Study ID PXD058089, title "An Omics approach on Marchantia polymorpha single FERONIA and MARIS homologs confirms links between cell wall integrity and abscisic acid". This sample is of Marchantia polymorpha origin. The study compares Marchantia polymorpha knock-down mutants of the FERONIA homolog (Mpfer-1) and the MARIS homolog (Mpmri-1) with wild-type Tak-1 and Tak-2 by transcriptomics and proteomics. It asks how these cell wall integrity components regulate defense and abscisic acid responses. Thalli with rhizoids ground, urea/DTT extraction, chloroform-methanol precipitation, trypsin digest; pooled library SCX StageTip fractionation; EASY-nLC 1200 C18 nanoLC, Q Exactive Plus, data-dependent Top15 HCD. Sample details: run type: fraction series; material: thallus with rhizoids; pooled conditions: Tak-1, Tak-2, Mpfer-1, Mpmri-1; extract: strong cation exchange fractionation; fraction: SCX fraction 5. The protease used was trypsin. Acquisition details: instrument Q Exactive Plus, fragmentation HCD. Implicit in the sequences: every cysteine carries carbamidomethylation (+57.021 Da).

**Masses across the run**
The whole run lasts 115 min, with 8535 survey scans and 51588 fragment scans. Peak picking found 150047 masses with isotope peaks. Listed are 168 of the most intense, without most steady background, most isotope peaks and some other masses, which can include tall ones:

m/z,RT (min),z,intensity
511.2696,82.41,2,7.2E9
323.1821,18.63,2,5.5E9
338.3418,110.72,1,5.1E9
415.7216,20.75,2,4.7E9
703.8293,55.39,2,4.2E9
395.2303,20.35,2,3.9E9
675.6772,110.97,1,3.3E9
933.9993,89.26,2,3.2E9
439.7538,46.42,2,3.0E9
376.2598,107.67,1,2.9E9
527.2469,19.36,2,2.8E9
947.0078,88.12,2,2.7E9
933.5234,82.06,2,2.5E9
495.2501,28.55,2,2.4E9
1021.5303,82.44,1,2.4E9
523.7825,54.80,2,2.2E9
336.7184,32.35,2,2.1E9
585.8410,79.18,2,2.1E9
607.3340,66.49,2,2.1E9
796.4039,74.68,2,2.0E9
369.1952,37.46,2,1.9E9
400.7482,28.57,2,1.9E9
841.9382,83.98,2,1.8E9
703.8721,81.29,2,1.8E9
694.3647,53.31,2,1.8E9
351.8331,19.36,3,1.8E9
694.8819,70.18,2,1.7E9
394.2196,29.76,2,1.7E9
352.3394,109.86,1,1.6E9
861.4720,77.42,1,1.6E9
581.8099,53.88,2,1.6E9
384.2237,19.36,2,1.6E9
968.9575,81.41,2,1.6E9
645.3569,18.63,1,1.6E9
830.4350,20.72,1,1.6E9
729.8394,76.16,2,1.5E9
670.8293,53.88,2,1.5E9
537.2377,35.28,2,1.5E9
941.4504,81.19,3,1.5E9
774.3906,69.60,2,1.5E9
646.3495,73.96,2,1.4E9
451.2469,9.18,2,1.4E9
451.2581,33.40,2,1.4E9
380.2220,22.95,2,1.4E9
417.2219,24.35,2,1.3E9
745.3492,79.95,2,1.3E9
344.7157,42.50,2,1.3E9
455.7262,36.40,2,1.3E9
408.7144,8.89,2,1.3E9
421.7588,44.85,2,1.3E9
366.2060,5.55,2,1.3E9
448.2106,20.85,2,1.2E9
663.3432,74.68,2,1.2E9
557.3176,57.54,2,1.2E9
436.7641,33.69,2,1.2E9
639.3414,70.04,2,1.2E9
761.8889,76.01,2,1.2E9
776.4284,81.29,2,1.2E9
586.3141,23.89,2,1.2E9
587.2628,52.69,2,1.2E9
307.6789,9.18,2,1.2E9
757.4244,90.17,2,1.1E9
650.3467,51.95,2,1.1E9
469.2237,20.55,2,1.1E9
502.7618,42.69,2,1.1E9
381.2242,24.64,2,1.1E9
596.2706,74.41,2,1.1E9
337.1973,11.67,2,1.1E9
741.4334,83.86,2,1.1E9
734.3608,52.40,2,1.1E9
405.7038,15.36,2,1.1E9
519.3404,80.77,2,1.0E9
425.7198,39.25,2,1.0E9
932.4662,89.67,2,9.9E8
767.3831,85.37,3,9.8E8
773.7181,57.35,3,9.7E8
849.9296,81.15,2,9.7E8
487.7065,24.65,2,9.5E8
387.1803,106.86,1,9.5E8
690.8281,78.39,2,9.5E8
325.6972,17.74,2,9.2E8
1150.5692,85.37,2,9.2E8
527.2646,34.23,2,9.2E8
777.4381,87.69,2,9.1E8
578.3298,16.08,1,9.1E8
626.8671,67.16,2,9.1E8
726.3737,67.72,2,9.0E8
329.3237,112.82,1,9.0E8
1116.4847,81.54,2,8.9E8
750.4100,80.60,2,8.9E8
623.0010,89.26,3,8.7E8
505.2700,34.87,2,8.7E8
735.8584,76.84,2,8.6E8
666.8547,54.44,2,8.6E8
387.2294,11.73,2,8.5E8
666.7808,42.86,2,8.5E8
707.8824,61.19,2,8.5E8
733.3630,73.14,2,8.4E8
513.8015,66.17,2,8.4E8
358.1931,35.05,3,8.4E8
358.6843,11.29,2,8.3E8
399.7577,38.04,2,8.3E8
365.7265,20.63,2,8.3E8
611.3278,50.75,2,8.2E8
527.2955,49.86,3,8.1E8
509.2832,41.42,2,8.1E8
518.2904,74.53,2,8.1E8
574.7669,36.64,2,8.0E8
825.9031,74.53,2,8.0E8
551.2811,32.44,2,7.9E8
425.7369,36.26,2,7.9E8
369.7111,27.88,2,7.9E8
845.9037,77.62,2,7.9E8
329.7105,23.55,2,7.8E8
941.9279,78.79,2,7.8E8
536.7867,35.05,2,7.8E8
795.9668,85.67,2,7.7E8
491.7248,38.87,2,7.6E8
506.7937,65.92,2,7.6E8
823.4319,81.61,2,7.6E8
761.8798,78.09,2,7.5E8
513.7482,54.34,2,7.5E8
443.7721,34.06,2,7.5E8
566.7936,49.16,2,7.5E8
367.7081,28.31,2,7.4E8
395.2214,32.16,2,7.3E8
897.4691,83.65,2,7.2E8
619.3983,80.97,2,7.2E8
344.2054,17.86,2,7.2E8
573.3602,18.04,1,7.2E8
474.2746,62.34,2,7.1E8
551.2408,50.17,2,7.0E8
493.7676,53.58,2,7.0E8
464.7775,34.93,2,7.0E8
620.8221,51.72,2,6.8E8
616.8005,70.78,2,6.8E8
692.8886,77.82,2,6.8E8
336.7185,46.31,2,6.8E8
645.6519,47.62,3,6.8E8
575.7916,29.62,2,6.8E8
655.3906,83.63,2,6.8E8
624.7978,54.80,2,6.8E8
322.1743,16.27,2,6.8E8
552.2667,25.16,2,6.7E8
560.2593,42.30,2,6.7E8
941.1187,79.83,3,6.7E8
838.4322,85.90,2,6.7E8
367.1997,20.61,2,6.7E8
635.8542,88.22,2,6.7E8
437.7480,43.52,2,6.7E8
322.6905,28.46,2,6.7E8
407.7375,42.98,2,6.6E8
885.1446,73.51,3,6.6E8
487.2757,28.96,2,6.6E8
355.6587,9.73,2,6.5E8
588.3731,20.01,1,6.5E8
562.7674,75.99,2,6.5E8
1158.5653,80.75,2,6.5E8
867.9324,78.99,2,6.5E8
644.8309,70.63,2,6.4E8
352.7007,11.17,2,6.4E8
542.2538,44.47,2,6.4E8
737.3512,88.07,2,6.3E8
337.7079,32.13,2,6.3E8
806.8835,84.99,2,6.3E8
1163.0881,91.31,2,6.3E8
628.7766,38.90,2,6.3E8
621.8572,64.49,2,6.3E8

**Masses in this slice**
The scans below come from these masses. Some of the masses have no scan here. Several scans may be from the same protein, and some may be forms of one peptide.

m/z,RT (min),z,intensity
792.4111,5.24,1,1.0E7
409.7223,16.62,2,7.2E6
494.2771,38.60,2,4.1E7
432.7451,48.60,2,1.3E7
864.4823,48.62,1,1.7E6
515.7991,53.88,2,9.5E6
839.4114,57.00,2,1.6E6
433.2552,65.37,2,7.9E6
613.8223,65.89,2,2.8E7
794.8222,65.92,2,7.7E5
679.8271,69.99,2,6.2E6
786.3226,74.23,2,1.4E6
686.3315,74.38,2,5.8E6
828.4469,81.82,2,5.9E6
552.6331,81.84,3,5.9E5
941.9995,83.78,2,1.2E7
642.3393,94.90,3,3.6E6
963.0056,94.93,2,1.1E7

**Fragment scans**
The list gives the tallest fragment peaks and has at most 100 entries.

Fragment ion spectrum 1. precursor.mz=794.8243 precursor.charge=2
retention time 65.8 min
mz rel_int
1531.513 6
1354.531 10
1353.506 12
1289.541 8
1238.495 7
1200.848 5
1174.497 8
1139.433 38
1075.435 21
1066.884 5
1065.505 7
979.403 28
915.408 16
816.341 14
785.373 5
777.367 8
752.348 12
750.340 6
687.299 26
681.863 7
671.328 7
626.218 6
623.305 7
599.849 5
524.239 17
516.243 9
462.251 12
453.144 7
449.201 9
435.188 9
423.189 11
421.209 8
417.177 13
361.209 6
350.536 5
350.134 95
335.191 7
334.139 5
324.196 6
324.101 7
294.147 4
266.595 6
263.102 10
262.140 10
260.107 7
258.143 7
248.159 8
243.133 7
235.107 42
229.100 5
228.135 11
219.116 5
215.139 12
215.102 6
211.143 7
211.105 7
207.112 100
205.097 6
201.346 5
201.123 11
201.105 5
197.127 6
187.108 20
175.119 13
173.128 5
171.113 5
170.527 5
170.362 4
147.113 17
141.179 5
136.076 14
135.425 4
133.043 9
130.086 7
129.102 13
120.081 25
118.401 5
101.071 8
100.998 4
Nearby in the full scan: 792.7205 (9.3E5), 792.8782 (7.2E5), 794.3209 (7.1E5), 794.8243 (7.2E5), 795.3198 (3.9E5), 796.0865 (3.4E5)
Ions assigned: y1 +K at 147.113 | y3 +M[Oxidation]E at 423.189 | y4 +T at 524.239 | y5 +Y at 687.299 | y6 +E at 816.341 | y7 +Y at 979.403 | y8 +C at 1139.433 | y9 +V at 1238.495 | b2 +SF at 235.107 | b3 +D at 350.134 | b4 +V at 449.201 | y1-H2O at 129.102 | y1-NH3 at 130.086 | y2-H2O at 258.143 | y5-CH4SO at 623.305 | y6-CH4SO at 752.348 | y7-CH4SO at 915.408 | y8-CH4SO at 1075.435 | y9-CH4SO at 1174.497 | a2 at 207.112 | a4 at 421.209 | internal DV-CO at 187.108 | internal DV at 215.102 | internal VC at 260.107 | internal FD at 263.102 | internal CY at 324.101 | internal CYE at 453.144 | immonium F at 120.081 | immonium C(cam) at 133.043 | immonium Y at 136.076
Peptide call: SFDVCYEYTM[Oxidation]EK as its M+1 isotope
Estimated confidence: firm, 99%
From: NAD(P)-binding domain-containing protein (AXG93_3810s1080, A0A176VCK8)

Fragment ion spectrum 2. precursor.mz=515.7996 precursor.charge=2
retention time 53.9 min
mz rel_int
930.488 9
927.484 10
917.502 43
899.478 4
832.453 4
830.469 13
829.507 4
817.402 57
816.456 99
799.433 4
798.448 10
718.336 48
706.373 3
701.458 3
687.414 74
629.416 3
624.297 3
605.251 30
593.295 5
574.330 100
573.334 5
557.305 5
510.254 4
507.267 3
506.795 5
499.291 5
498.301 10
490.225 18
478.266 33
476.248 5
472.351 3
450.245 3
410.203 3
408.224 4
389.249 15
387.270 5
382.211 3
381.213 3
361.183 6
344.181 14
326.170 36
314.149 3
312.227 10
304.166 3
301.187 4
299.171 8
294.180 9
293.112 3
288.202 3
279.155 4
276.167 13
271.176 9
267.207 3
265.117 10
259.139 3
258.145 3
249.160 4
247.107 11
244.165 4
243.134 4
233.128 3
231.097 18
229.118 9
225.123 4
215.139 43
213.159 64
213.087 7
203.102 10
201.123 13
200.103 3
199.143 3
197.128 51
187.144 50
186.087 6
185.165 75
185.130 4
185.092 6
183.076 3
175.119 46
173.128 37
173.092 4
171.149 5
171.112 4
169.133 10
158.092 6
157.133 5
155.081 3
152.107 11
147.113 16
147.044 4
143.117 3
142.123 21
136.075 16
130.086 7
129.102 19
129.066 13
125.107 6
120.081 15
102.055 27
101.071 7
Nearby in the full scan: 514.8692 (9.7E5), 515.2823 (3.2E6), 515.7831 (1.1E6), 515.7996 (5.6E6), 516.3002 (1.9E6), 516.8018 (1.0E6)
Ions assigned: y1 +R at 175.119 | y2 +T at 276.167 | y3 +L at 389.249 | y5 +GQ at 574.330 | y6 +L at 687.414 | y7 +E at 816.456 | y8 +T at 917.502 | b2 +LT at 215.139 | b3 +E at 344.181 | y1-NH3 at 158.092 | y2-NH3 at 259.139 | y5-NH3 at 557.305 | y5-NH3(2+) at 279.155 | y7-H2O at 798.448 | y7-NH3 at 799.433 | y8-H2O(2+) at 450.245 | b2-H2O at 197.128 | b3-H2O at 326.170 | a2 at 187.144 | precursor-H2O(2+) at 506.795 | internal LG-CO at 143.117 | internal LG at 171.112 | internal GQ at 186.087 | internal TE-CO at 203.102 | internal TE-H2O at 213.087 | internal EL-H2O at 225.123 | internal TE at 231.097 | internal EL at 243.134 | internal LGQ at 299.171 | immonium Q at 101.071 | immonium E at 102.055
Peptide call: LTELGQLTR
Estimated confidence: firm, 99%
From: NAD(P)-binding domain-containing protein (AXG93_3810s1080, A0A176VCK8)

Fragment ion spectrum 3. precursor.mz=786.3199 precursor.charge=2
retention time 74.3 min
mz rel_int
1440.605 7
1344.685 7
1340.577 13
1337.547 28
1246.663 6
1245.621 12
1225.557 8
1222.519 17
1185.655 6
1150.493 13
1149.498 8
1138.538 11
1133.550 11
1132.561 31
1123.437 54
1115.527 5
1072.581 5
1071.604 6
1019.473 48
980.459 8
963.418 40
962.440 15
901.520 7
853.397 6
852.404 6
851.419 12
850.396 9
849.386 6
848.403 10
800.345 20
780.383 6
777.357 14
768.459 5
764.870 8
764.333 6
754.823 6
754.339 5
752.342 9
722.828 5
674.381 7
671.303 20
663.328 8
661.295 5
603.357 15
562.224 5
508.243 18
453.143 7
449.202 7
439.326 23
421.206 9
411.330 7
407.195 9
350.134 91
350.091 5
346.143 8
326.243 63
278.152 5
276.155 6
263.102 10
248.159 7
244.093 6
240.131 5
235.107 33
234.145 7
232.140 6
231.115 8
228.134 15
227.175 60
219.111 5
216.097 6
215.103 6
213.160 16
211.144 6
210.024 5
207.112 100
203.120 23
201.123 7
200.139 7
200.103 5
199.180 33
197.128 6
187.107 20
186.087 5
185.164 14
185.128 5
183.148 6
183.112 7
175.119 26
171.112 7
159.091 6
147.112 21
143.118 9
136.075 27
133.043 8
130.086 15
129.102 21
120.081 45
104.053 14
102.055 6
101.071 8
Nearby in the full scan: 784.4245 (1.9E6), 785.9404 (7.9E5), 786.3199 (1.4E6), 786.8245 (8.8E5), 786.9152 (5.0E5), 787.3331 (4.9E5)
Ions assigned: y1 +K at 147.112 | y2 +E at 276.155 | y3 +M at 407.195 | y4 +T at 508.243 | y5 +Y at 671.303 | y6 +E at 800.345 | y7 +Y at 963.418 | y8 +C at 1123.437 | y8(2+) at 562.224 | y9 +V at 1222.519 | y10 +D at 1337.547 | b2 +SF at 235.107 | b3 +D at 350.134 | b4 +V at 449.202 | y1-H2O at 129.102 | y1-NH3 at 130.086 | a2 at 207.112 | a4 at 421.206 | internal CYE at 453.143 | immonium E at 102.055 | immonium M at 104.053 | immonium F at 120.081 | immonium C(cam) at 133.043 | immonium Y at 136.075
Peptide call: SFDVCYEYTMEK
Estimated confidence: firm, 99%
From: NAD(P)-binding domain-containing protein (AXG93_3810s1080, A0A176VCK8)
Likely interfering peptide: IIVIIGNANSGGDISK (2+), giving b2 at 227.175 | y2 at 234.145 | b3 at 326.243 | b4 at 439.326 | y7 at 663.328 | y9 at 848.403 | y11 at 1019.473 | y12 at 1132.561

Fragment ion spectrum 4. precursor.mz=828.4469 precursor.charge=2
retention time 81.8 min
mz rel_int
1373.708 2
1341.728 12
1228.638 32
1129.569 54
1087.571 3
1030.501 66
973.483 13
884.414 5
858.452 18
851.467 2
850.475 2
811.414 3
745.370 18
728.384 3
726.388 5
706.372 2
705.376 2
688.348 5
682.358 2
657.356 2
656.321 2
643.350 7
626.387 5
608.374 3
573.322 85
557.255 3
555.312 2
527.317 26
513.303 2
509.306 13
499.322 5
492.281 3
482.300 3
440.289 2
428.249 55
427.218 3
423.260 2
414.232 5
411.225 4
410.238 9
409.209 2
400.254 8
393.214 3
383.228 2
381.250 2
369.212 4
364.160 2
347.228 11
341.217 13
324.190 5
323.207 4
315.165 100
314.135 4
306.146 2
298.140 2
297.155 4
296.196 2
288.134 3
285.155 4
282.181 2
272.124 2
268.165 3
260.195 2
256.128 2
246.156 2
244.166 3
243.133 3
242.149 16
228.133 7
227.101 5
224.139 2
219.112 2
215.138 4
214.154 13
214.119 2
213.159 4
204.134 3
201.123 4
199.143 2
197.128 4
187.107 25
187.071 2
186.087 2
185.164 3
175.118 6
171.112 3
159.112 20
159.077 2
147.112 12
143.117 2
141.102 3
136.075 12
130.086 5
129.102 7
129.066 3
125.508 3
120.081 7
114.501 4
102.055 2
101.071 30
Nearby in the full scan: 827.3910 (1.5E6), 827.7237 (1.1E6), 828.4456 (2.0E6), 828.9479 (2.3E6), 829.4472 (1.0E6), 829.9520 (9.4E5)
Ions assigned: y1 +K at 147.112 | y2 +L at 260.195 | y3 +S at 347.228 | y5 +PE at 573.322 | y6 +D at 688.348 | y7 +G at 745.370 | y8 +L at 858.452 | y9 +D at 973.483 | y10 +G at 1030.501 | y11 +V at 1129.569 | y12 +V at 1228.638 | y13 +I at 1341.728 | b2 +SV at 187.107 | b3 +Q at 315.165 | b4 +I at 428.249 | b5 +V at 527.317 | b6 +V at 626.387 | y1-H2O at 129.102 | y1-NH3 at 130.086 | y5-H2O at 555.312 | y14-H2O(2+) at 726.388 | b3-H2O at 297.155 | b3-NH3 at 298.140 | b4-H2O at 410.238 | b4-NH3 at 411.225 | b5-H2O at 509.306 | b6-H2O at 608.374 | a2 at 159.112 | a4 at 400.254 | a5 at 499.322 | internal LG-CO at 143.117 | internal LG at 171.112 | internal IV-CO at 185.164 | internal VV at 199.143 | internal SL at 201.123 | internal IV at 213.159 | internal QI-CO at 214.154 | internal PE at 227.101 | internal VQ at 228.133 | internal QI at 242.149 | internal VGD at 272.124 | internal PES at 314.135 | internal VQI at 341.217 | internal PESL at 427.218 | immonium Q at 101.071 | immonium E at 102.055
Peptide call: SVQIVVGDLGDPESLK
Estimated confidence: firm, 99%
From: NAD(P)-binding domain-containing protein (AXG93_3810s1080, A0A176VCK8)

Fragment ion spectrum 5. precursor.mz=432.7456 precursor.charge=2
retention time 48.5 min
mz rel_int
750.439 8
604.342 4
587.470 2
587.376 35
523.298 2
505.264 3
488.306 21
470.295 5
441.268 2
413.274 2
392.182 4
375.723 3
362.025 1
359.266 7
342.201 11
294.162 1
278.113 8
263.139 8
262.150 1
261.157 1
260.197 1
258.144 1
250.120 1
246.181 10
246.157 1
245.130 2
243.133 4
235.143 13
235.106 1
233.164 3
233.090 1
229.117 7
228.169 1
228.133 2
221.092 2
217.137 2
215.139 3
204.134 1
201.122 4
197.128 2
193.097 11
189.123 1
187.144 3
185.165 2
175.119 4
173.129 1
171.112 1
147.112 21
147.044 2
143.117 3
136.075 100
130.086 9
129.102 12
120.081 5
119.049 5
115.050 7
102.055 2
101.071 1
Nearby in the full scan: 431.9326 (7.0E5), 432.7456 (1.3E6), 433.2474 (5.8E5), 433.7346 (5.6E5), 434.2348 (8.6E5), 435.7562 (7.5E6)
Ions assigned: y1 +K at 147.112 | y2 +V at 246.181 | y3 +L at 359.266 | y4 +E at 488.306 | y5 +V at 587.376 | y6 +Y at 750.439 | y6(2+) at 375.723 | b2 +GG at 115.050 | b3 +Y at 278.113 | y1-H2O at 129.102 | y1-NH3 at 130.086 | y2-H2O at 228.169 | y4-H2O at 470.295 | a3 at 250.120 | internal GY-CO at 193.097 | internal VE-CO at 201.122 | internal EL-CO at 215.139 | internal GY at 221.092 | internal VE at 229.117 | internal YV-CO at 235.143 | internal EL at 243.133 | internal YV at 263.139 | internal VEL at 342.201 | internal YVE at 392.182 | internal VELV at 441.268 | internal YVEL at 505.264 | immonium E at 102.055 | immonium Y at 136.075
Peptide call: GGYVELVK
Estimated confidence: firm, 99%
From: NAD(P)-binding domain-containing protein (AXG93_3810s1080, A0A176VCK8)

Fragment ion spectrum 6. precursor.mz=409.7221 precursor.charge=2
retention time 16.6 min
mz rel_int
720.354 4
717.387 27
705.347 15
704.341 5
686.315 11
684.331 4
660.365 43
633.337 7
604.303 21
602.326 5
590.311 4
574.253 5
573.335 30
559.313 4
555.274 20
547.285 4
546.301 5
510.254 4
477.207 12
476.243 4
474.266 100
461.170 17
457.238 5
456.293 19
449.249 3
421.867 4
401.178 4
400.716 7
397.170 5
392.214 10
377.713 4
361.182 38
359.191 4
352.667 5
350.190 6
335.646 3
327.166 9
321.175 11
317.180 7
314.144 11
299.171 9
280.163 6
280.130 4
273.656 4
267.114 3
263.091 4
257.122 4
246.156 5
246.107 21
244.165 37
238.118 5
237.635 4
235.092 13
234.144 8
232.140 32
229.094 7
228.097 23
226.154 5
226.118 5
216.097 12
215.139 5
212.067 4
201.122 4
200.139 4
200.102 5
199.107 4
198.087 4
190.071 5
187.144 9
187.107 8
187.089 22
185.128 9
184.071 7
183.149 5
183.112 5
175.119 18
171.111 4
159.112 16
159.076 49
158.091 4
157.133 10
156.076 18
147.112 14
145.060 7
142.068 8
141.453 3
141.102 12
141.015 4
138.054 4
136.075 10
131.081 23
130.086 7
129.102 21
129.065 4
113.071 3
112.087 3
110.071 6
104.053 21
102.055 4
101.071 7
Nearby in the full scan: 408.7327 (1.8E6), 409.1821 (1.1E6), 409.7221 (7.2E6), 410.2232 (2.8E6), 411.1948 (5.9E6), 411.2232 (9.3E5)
Ions assigned: y1 +R at 175.119 | y2 +G at 232.140 | y3 +E at 361.182 | y4 +I at 474.266 | y4(2+) at 237.635 | y5 +V at 573.335 | y6 +S at 660.365 | y7 +G at 717.387 | b2 +TG at 159.076 | b3 +S at 246.107 | y1-NH3 at 158.091 | y4-NH3 at 457.238 | y7-H2O(2+) at 350.190 | b3-H2O at 228.097 | b4-H2O at 327.166 | a2 at 131.081 | precursor-H2O(2+) at 400.716 | internal GS at 145.060 | internal SV-CO at 159.112 | internal SV at 187.107 | immonium E at 102.055 | immonium R-NH3 at 112.087
Peptide call: TGSVIEGR
Estimated confidence: firm, 99%
From: Protein SCAI (AXG93_3242s1120, A0A176WGX8)
Likely interfering peptide: MMYASSK (2+), giving y1 at 147.112 | y2 at 234.144 | y3 at 321.175 | y4 at 392.214 | y5 at 555.274 | y6 at 686.315

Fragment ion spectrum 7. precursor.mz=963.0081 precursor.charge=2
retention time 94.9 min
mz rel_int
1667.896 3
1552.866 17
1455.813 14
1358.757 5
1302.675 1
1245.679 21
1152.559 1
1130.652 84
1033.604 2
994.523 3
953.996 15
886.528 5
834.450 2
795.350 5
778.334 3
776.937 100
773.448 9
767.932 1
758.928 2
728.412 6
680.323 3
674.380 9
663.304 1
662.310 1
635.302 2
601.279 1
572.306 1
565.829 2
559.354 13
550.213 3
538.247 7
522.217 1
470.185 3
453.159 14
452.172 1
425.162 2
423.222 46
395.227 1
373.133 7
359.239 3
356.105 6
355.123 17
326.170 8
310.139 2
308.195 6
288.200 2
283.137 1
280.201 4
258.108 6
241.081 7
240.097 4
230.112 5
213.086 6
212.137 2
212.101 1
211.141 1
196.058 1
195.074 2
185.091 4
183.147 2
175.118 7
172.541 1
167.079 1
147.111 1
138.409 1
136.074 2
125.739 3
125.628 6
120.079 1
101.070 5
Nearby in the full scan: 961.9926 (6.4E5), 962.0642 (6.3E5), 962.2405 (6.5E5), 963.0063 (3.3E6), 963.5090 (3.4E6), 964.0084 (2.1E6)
Ions assigned: y1 +R at 175.118 | y2 +I at 288.200 | y3 +A at 359.239 | y5 +SL at 559.354 | y6 +D at 674.380 | y7 +V at 773.448 | y8 +L at 886.528 | y9 +F at 1033.604 | y10 +P at 1130.652 | y10(2+) at 565.829 | y11 +D at 1245.679 | y12 +L at 1358.757 | y13 +P at 1455.813 | y13(2+) at 728.412 | y14 +P at 1552.866 | y14(2+) at 776.937 | y15 +D at 1667.896 | y15(2+) at 834.450 | b2 +QE at 258.108 | b3 +D at 373.133 | b4 +P at 470.185 | b6 +PL at 680.323 | b7 +D at 795.350 | b10 +PFL at 1152.559 | y14-H2O(2+) at 767.932 | b2-H2O at 240.097 | b2-NH3 at 241.081 | b3-H2O at 355.123 | b3-NH3 at 356.105 | b4-H2O at 452.172 | b4-NH3 at 453.159 | b5-NH3 at 550.213 | b6-H2O at 662.310 | a1 at 101.070 | a2 at 230.112 | precursor-H2O(2+) at 953.996 | internal PL-CO at 183.147 | internal DP-CO at 185.091 | internal PL at 211.141 | internal DP at 213.086 | internal PPL at 308.195 | internal DPP at 310.139 | internal PLD at 326.170 | internal DPPL at 423.222 | internal PFLVD at 572.306 | immonium F at 120.079
Peptide call: QEDPPLDPFLVDSLAIR
Estimated confidence: firm, 99%
From: NAD(P)-binding domain-containing protein (AXG93_3810s1080, A0A176VCK8)

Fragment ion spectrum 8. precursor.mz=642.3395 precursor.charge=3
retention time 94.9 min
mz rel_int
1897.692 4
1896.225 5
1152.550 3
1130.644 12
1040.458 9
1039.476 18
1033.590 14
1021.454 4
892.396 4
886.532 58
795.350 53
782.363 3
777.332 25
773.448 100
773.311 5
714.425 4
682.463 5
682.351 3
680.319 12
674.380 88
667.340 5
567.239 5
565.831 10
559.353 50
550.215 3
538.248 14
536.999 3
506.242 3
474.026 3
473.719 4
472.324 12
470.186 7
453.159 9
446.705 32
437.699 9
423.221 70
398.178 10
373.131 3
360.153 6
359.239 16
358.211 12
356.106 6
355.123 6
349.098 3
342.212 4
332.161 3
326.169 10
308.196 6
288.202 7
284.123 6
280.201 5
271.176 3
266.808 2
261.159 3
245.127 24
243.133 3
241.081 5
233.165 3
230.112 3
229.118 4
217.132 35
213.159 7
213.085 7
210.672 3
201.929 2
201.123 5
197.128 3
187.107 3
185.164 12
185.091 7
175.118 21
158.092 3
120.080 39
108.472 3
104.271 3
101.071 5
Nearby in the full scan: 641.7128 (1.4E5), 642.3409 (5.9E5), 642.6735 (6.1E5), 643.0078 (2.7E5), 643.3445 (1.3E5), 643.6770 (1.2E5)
The same neutral mass as scan 7, in a different charge state and at about the same time. The peaks in common include that scan's y3, y5, y6, y7, y8, y9, y10 and y10(2+).
Ions assigned: y1 +R at 175.118 | y2 +I at 288.202 | y3 +A at 359.239 | y4 +L at 472.324 | y5 +S at 559.353 | y6 +D at 674.380 | y7 +V at 773.448 | y8 +L at 886.532 | y9 +F at 1033.590 | y10 +P at 1130.644 | y10(2+) at 565.831 | b3 +QED at 373.131 | b4 +P at 470.186 | b5 +P at 567.239 | b6 +L at 680.319 | b7 +D at 795.350 | b8 +P at 892.396 | b9 +F at 1039.476 | b10 +L at 1152.550 | y1-NH3 at 158.092 | y2-NH3 at 271.176 | y3-NH3 at 342.212 | b2-NH3 at 241.081 | b3-H2O at 355.123 | b3-NH3 at 356.106 | b4-NH3 at 453.159 | b5-NH3 at 550.215 | b7-H2O at 777.332 | b9-H2O at 1021.454 | a1 at 101.071 | a2 at 230.112 | internal DP-CO at 185.091 | internal LV-CO at 185.164 | internal SL at 201.123 | internal DP at 213.085 | internal LV at 213.159 | internal PF-CO at 217.132 | internal LD at 229.118 | internal FL-CO at 233.165 | internal PF at 245.127 | internal FL at 261.159 | internal PPL at 308.196 | internal PLD at 326.169 | internal PFL at 358.211 | internal DPF at 360.153 | internal DPPL at 423.221 | internal PPLDPF at 667.340 | immonium F at 120.080
Peptide call: QEDPPLDPFLVDSLAIR
Estimated confidence: firm, 99%
From: NAD(P)-binding domain-containing protein (AXG93_3810s1080, A0A176VCK8)

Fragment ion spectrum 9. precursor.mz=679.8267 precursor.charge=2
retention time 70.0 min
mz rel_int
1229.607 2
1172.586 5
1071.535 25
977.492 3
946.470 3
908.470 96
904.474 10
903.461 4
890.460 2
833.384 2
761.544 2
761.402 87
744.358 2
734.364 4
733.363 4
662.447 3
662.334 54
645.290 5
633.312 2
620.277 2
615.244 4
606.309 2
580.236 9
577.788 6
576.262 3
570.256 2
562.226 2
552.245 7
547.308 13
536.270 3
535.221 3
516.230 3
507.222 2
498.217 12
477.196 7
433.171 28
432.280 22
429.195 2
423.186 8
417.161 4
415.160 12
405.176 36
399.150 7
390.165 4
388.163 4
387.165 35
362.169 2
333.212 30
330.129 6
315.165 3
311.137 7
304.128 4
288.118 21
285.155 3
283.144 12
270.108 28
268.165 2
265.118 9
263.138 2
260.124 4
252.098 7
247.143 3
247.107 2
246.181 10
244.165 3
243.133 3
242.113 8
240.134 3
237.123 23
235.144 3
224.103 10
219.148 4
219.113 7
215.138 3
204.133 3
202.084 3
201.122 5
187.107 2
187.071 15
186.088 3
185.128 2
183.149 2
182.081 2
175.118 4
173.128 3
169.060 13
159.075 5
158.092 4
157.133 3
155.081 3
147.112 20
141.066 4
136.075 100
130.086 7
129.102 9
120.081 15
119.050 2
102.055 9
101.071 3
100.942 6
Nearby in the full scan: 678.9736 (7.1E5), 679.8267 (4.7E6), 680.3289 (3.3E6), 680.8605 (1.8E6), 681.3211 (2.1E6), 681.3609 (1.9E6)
Ions assigned: y1 +K at 147.112 | y2 +V at 246.181 | y3 +S at 333.212 | y4 +V at 432.280 | y5 +D at 547.308 | y6 +D at 662.334 | y7 +V at 761.402 | y8 +F at 908.470 | y9 +Y at 1071.535 | y9(2+) at 536.270 | y10 +T at 1172.586 | y11 +G at 1229.607 | b2 +EG at 187.071 | b3 +T at 288.118 | y1-H2O at 129.102 | y1-NH3 at 130.086 | y8-H2O at 890.460 | y10-H2O(2+) at 577.788 | b2-H2O at 169.060 | b3-H2O at 270.108 | b4-H2O at 433.171 | b5-H2O at 580.236 | a1 at 102.055 | a2 at 159.075 | a3 at 260.124 | internal VS at 187.107 | internal FV-CO at 219.148 | internal TY-CO at 237.123 | internal TY-H2O at 247.107 | internal FV at 247.143 | internal TY at 265.118 | internal YF-CO at 283.144 | internal YF at 311.137 | internal VDD at 330.129 | internal FVD at 362.169 | internal DDVS at 417.161 | internal VDDV at 429.195 | internal FVDD at 477.196 | immonium F at 120.081 | immonium Y at 136.075
Peptide call: EGTYFVDDVSVK
Estimated confidence: firm, 99%
From: NAD(P)-binding domain-containing protein (AXG93_3810s1080, A0A176VCK8)

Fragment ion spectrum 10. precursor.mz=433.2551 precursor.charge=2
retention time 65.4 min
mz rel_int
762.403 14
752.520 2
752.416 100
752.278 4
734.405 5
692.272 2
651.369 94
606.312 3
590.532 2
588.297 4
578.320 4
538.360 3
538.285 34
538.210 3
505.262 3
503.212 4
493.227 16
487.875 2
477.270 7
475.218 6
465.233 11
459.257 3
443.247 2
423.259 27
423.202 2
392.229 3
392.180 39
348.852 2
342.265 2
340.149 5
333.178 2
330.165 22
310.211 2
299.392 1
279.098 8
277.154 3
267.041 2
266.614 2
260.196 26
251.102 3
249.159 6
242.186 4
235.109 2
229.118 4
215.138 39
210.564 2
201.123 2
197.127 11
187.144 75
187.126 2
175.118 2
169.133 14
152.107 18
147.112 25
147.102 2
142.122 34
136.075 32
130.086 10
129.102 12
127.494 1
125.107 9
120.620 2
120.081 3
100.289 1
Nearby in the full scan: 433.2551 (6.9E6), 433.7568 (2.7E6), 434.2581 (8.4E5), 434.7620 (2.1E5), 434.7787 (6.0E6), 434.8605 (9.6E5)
Ions assigned: y1 +K at 147.112 | y2 +I at 260.196 | y3 +Y at 423.259 | y4 +D at 538.285 | y5 +L at 651.369 | y6 +T at 752.416 | b2 +LT at 215.138 | b4 +LD at 443.247 | b5 +Y at 606.312 | y1-H2O at 129.102 | y1-NH3 at 130.086 | y2-H2O at 242.186 | y6-H2O at 734.405 | b2-H2O at 197.127 | b3-H2O at 310.211 | b5-H2O at 588.297 | a2 at 187.144 | a5 at 578.320 | internal LD-CO at 201.123 | internal LD at 229.118 | internal YI-CO at 249.159 | internal DY-CO at 251.102 | internal YI at 277.154 | internal DY at 279.098 | internal TLD at 330.165 | internal LDY at 392.180 | internal TLDY at 493.227 | internal LDYI at 505.262 | immonium Y at 136.075
Peptide call: LTLDYIK
Estimated confidence: firm, 99%
From: NAD(P)-binding domain-containing protein (AXG93_3810s1080, A0A176VCK8)

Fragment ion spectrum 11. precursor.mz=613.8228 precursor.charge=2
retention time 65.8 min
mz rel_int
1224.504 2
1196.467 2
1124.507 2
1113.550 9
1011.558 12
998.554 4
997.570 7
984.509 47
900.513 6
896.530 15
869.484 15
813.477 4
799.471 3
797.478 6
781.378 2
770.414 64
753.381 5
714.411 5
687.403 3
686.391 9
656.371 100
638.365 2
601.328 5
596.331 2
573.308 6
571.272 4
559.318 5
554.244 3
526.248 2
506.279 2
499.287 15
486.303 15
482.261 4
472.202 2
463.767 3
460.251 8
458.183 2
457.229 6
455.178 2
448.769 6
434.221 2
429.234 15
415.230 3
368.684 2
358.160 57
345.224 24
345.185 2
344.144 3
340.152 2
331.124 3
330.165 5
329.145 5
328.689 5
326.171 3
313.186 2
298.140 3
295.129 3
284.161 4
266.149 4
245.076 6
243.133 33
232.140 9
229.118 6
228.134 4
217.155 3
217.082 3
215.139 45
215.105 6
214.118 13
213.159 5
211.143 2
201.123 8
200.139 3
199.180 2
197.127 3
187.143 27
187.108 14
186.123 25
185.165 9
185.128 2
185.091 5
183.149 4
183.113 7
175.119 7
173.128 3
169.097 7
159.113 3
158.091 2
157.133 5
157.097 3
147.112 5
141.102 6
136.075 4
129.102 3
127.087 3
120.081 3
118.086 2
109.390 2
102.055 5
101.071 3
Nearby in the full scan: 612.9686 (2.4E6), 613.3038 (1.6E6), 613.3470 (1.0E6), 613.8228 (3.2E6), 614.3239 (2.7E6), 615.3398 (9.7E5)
Ions assigned: y1 +R at 175.119 | y2 +G at 232.140 | y3 +L at 345.224 | y4 +D at 460.251 | y5 +V at 559.318 | y6 +P at 656.371 | y6(2+) at 328.689 | y7 +N at 770.414 | y8 +V at 869.484 | y9 +D at 984.509 | y10 +E at 1113.550 | b2 +LE at 243.133 | b3 +D at 358.160 | b4 +V at 457.229 | b5 +N at 571.272 | y1-NH3 at 158.091 | y6-H2O at 638.365 | y7-NH3 at 753.381 | b3-H2O at 340.152 | b5-NH3 at 554.244 | a2 at 215.139 | a3 at 330.165 | a4 at 429.234 | internal VN-CO at 186.123 | internal PV at 197.127 | internal DL-CO at 201.123 | internal VN at 214.118 | internal ED-CO at 217.082 | internal DL at 229.118 | internal ED at 245.076 | internal DVN at 329.145 | internal EDV at 344.144 | internal EDVN at 458.183 | internal PVDLG at 482.261 | immonium E at 102.055
Peptide call: LEDVNPVDLGR
Estimated confidence: firm, 99%
From: NAD(P)-binding domain-containing protein (AXG93_3810s1080, A0A176VCK8)
Likely interfering peptide: TIDPIIQNVGR (2+), giving y5 at 573.308 | y6 at 686.391 | y8 at 896.530 | y9 at 1011.558

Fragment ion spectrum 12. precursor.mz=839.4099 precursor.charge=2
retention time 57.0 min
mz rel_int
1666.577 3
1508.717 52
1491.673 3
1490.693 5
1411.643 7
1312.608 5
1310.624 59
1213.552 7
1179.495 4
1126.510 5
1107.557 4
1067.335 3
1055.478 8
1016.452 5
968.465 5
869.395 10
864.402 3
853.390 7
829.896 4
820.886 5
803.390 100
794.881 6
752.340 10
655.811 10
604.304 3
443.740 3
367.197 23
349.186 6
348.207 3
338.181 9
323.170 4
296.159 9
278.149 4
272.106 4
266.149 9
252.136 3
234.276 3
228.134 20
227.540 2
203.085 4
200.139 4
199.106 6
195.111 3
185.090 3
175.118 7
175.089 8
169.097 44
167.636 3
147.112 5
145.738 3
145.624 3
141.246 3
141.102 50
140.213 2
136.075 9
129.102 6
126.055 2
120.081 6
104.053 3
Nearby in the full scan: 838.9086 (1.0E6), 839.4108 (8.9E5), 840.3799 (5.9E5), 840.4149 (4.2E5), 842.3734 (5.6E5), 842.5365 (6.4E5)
Ions assigned: y1 +R at 175.118 | y2 +Y at 338.181 | y7 at 869.395 | y8 +V at 968.465 | y12 at 1310.624 | y12(2+) at 655.811 | y14 +PT at 1508.717 | y15(2+) +P at 803.390 | b2 +AP at 169.097 | b3 +P at 266.149 | b4 +T at 367.197 | y14-H2O at 1490.693 | y15-NH3(2+) at 794.881 | b4-H2O at 349.186 | b7-H2O at 604.304 | a2 at 141.102 | precursor-H2O(2+) at 829.896 | internal PS at 185.090 | internal PP at 195.111 | internal PT at 199.106 | internal PPT-H2O at 278.149 | internal PPT at 296.159 | immonium Y at 136.075
Peptide call: APPTPSASVSVSEEYR as its M+1 isotope
Estimated confidence: firm, 99%
From: Protein SCAI (AXG93_3242s1120, A0A176WGX8)

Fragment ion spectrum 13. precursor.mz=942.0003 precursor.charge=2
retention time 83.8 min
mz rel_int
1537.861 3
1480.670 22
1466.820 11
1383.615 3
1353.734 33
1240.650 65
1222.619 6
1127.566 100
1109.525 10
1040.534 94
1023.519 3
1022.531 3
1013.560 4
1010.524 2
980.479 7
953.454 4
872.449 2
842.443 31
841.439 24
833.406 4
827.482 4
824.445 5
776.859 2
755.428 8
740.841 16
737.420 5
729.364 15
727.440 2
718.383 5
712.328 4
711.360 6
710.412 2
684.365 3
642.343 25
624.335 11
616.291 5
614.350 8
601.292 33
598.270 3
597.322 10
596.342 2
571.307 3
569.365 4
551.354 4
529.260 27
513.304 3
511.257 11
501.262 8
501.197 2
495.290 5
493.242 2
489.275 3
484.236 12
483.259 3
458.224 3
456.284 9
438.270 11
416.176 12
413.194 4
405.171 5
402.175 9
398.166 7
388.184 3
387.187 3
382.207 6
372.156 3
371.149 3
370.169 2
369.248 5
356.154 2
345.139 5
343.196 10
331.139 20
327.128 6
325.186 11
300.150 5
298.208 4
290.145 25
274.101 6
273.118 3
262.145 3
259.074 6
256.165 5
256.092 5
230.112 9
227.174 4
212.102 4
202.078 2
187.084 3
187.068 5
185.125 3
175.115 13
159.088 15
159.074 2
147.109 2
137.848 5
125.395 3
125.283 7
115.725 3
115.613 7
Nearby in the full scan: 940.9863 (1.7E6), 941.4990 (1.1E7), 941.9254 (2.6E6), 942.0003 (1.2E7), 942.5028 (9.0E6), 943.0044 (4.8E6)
Ions assigned: y2 +DR at 290.145 | y3 +D at 405.171 | y5 +PV at 601.292 | y9 at 1040.534 | y10 +S at 1127.566 | y11 +L at 1240.650 | y12 +L at 1353.734 | y13 +L at 1466.820 | y14 +A at 1537.861 | b3 +GES at 274.101 | b4 +A at 345.139 | b5 +A at 416.176 | b6 +L at 529.260 | b7 +L at 642.343 | b8 +L at 755.428 | y2-NH3 at 273.118 | y6-NH3 at 712.328 | b3-H2O at 256.092 | b4-H2O at 327.128 | b5-H2O at 398.166 | b7-H2O at 624.335 | b8-H2O at 737.420 | b9-H2O at 824.445 | a2 at 159.074 | a5 at 388.184 | a6 at 501.262 | a7 at 614.350 | internal SAA-H2O at 212.102 | internal LL at 227.174 | internal SAA at 230.112 | internal AAL at 256.165 | internal QPV at 325.186 | internal TLQ at 343.196 | internal AALL at 369.248 | internal LQPV at 438.270
Peptide call: GESAALLLSPTLQPVDDR as its M+1 isotope
Estimated confidence: firm, 99%
From: Protein SCAI (AXG93_3242s1120, A0A176WGX8)

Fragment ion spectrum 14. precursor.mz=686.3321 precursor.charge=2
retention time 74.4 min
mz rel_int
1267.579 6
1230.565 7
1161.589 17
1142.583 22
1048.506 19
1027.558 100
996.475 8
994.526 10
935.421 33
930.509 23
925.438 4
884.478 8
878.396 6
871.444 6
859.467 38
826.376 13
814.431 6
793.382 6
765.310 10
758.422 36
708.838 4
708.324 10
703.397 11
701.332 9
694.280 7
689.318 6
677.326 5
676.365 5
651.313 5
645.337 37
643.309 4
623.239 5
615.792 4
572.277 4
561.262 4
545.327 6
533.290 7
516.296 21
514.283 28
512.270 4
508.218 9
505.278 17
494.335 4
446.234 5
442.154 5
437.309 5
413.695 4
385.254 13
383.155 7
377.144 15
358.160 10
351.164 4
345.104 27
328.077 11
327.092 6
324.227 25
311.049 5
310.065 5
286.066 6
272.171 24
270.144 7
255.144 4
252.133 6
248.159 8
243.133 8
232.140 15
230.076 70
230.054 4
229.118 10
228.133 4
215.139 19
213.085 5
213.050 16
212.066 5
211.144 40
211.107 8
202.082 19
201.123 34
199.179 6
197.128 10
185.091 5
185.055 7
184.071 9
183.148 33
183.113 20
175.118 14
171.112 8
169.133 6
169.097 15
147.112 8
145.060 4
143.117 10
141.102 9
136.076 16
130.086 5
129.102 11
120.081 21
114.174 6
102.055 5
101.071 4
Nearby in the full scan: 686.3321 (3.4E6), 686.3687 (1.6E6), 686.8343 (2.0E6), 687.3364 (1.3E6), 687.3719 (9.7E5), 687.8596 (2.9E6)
Ions assigned: y1 +R at 175.118 | y2 +P at 272.171 | y3 +L at 385.254 | y4 +M at 516.296 | y5 +E at 645.337 | y6 +L at 758.422 | y7 +T at 859.467 | y8 +A at 930.509 | y9 +P at 1027.558 | y9(2+) at 514.283 | y10 +D at 1142.583 | b2 +ND at 230.076 | b3 +D at 345.104 | b4 +P at 442.154 | y2-NH3 at 255.144 | y9-H2O(2+) at 505.278 | b2-H2O at 212.066 | b2-NH3 at 213.050 | b3-H2O at 327.092 | b3-NH3 at 328.077 | a2 at 202.082 | precursor-H2O(2+) at 677.326 | internal PA-CO at 141.102 | internal PA at 169.097 | internal LP-CO at 183.148 | internal DP-CO at 185.091 | internal TL-H2O at 197.128 | internal LP at 211.144 | internal DP at 213.085 | internal TL at 215.139 | internal LE at 243.133 | internal PAT-H2O at 252.133 | internal PAT at 270.144 | internal PATLE at 512.270 | internal PATLEM at 643.309 | immonium E at 102.055
Peptide call: NDDPATLEMLPR
Estimated confidence: firm, 99%
From: NAD(P)-binding domain-containing protein (AXG93_3810s1080, A0A176VCK8)

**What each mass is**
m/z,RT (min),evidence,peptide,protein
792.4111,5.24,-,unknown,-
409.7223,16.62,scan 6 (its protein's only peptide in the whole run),TGSVIEGR,Protein SCAI (A0A176WGX8) (rests on one peptide)
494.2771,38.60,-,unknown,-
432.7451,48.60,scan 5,GGYVELVK,NAD(P)-binding domain-containing protein (A0A176VCK8)
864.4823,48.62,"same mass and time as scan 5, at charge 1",GGYVELVK,NAD(P)-binding domain-containing protein (A0A176VCK8)
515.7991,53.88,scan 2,LTELGQLTR,NAD(P)-binding domain-containing protein (A0A176VCK8)
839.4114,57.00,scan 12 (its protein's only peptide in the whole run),APPTPSASVSVSEEYR as its M+1 isotope,Protein SCAI (A0A176WGX8) (rests on one peptide)
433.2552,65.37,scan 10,LTLDYIK,NAD(P)-binding domain-containing protein (A0A176VCK8)
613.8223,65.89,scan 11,LEDVNPVDLGR,NAD(P)-binding domain-containing protein (A0A176VCK8)
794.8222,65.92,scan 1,SFDVCYEYTM[Oxidation]EK as its M+1 isotope,NAD(P)-binding domain-containing protein (A0A176VCK8)
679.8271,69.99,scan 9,EGTYFVDDVSVK,NAD(P)-binding domain-containing protein (A0A176VCK8)
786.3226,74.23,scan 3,SFDVCYEYTMEK,NAD(P)-binding domain-containing protein (A0A176VCK8)
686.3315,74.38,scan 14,NDDPATLEMLPR,NAD(P)-binding domain-containing protein (A0A176VCK8)
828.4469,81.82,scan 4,SVQIVVGDLGDPESLK,NAD(P)-binding domain-containing protein (A0A176VCK8)
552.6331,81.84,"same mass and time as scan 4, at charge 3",SVQIVVGDLGDPESLK,NAD(P)-binding domain-containing protein (A0A176VCK8)
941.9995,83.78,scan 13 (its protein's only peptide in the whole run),GESAALLLSPTLQPVDDR as its M+1 isotope,Protein SCAI (A0A176WGX8) (rests on one peptide)
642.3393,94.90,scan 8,QEDPPLDPFLVDSLAIR,NAD(P)-binding domain-containing protein (A0A176VCK8)
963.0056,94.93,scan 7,QEDPPLDPFLVDSLAIR,NAD(P)-binding domain-containing protein (A0A176VCK8)

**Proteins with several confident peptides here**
- Scans 1, 2, 3, 4, 5, 7, 8, 9, 10, 11 and 14: 9 peptides of NAD(P)-binding domain-containing protein (AXG93_3810s1080, A0A176VCK8). These scans cover residues 195-205, 241-249, 307-334, 410-421, 448-455, 525-541, 567-573 and 671-682 of its 712 residues.
- Scans 6, 12 and 13: 3 peptides of Protein SCAI (AXG93_3242s1120, A0A176WGX8). These scans cover residues 2-17, 452-469 and 662-669 of its 669 residues.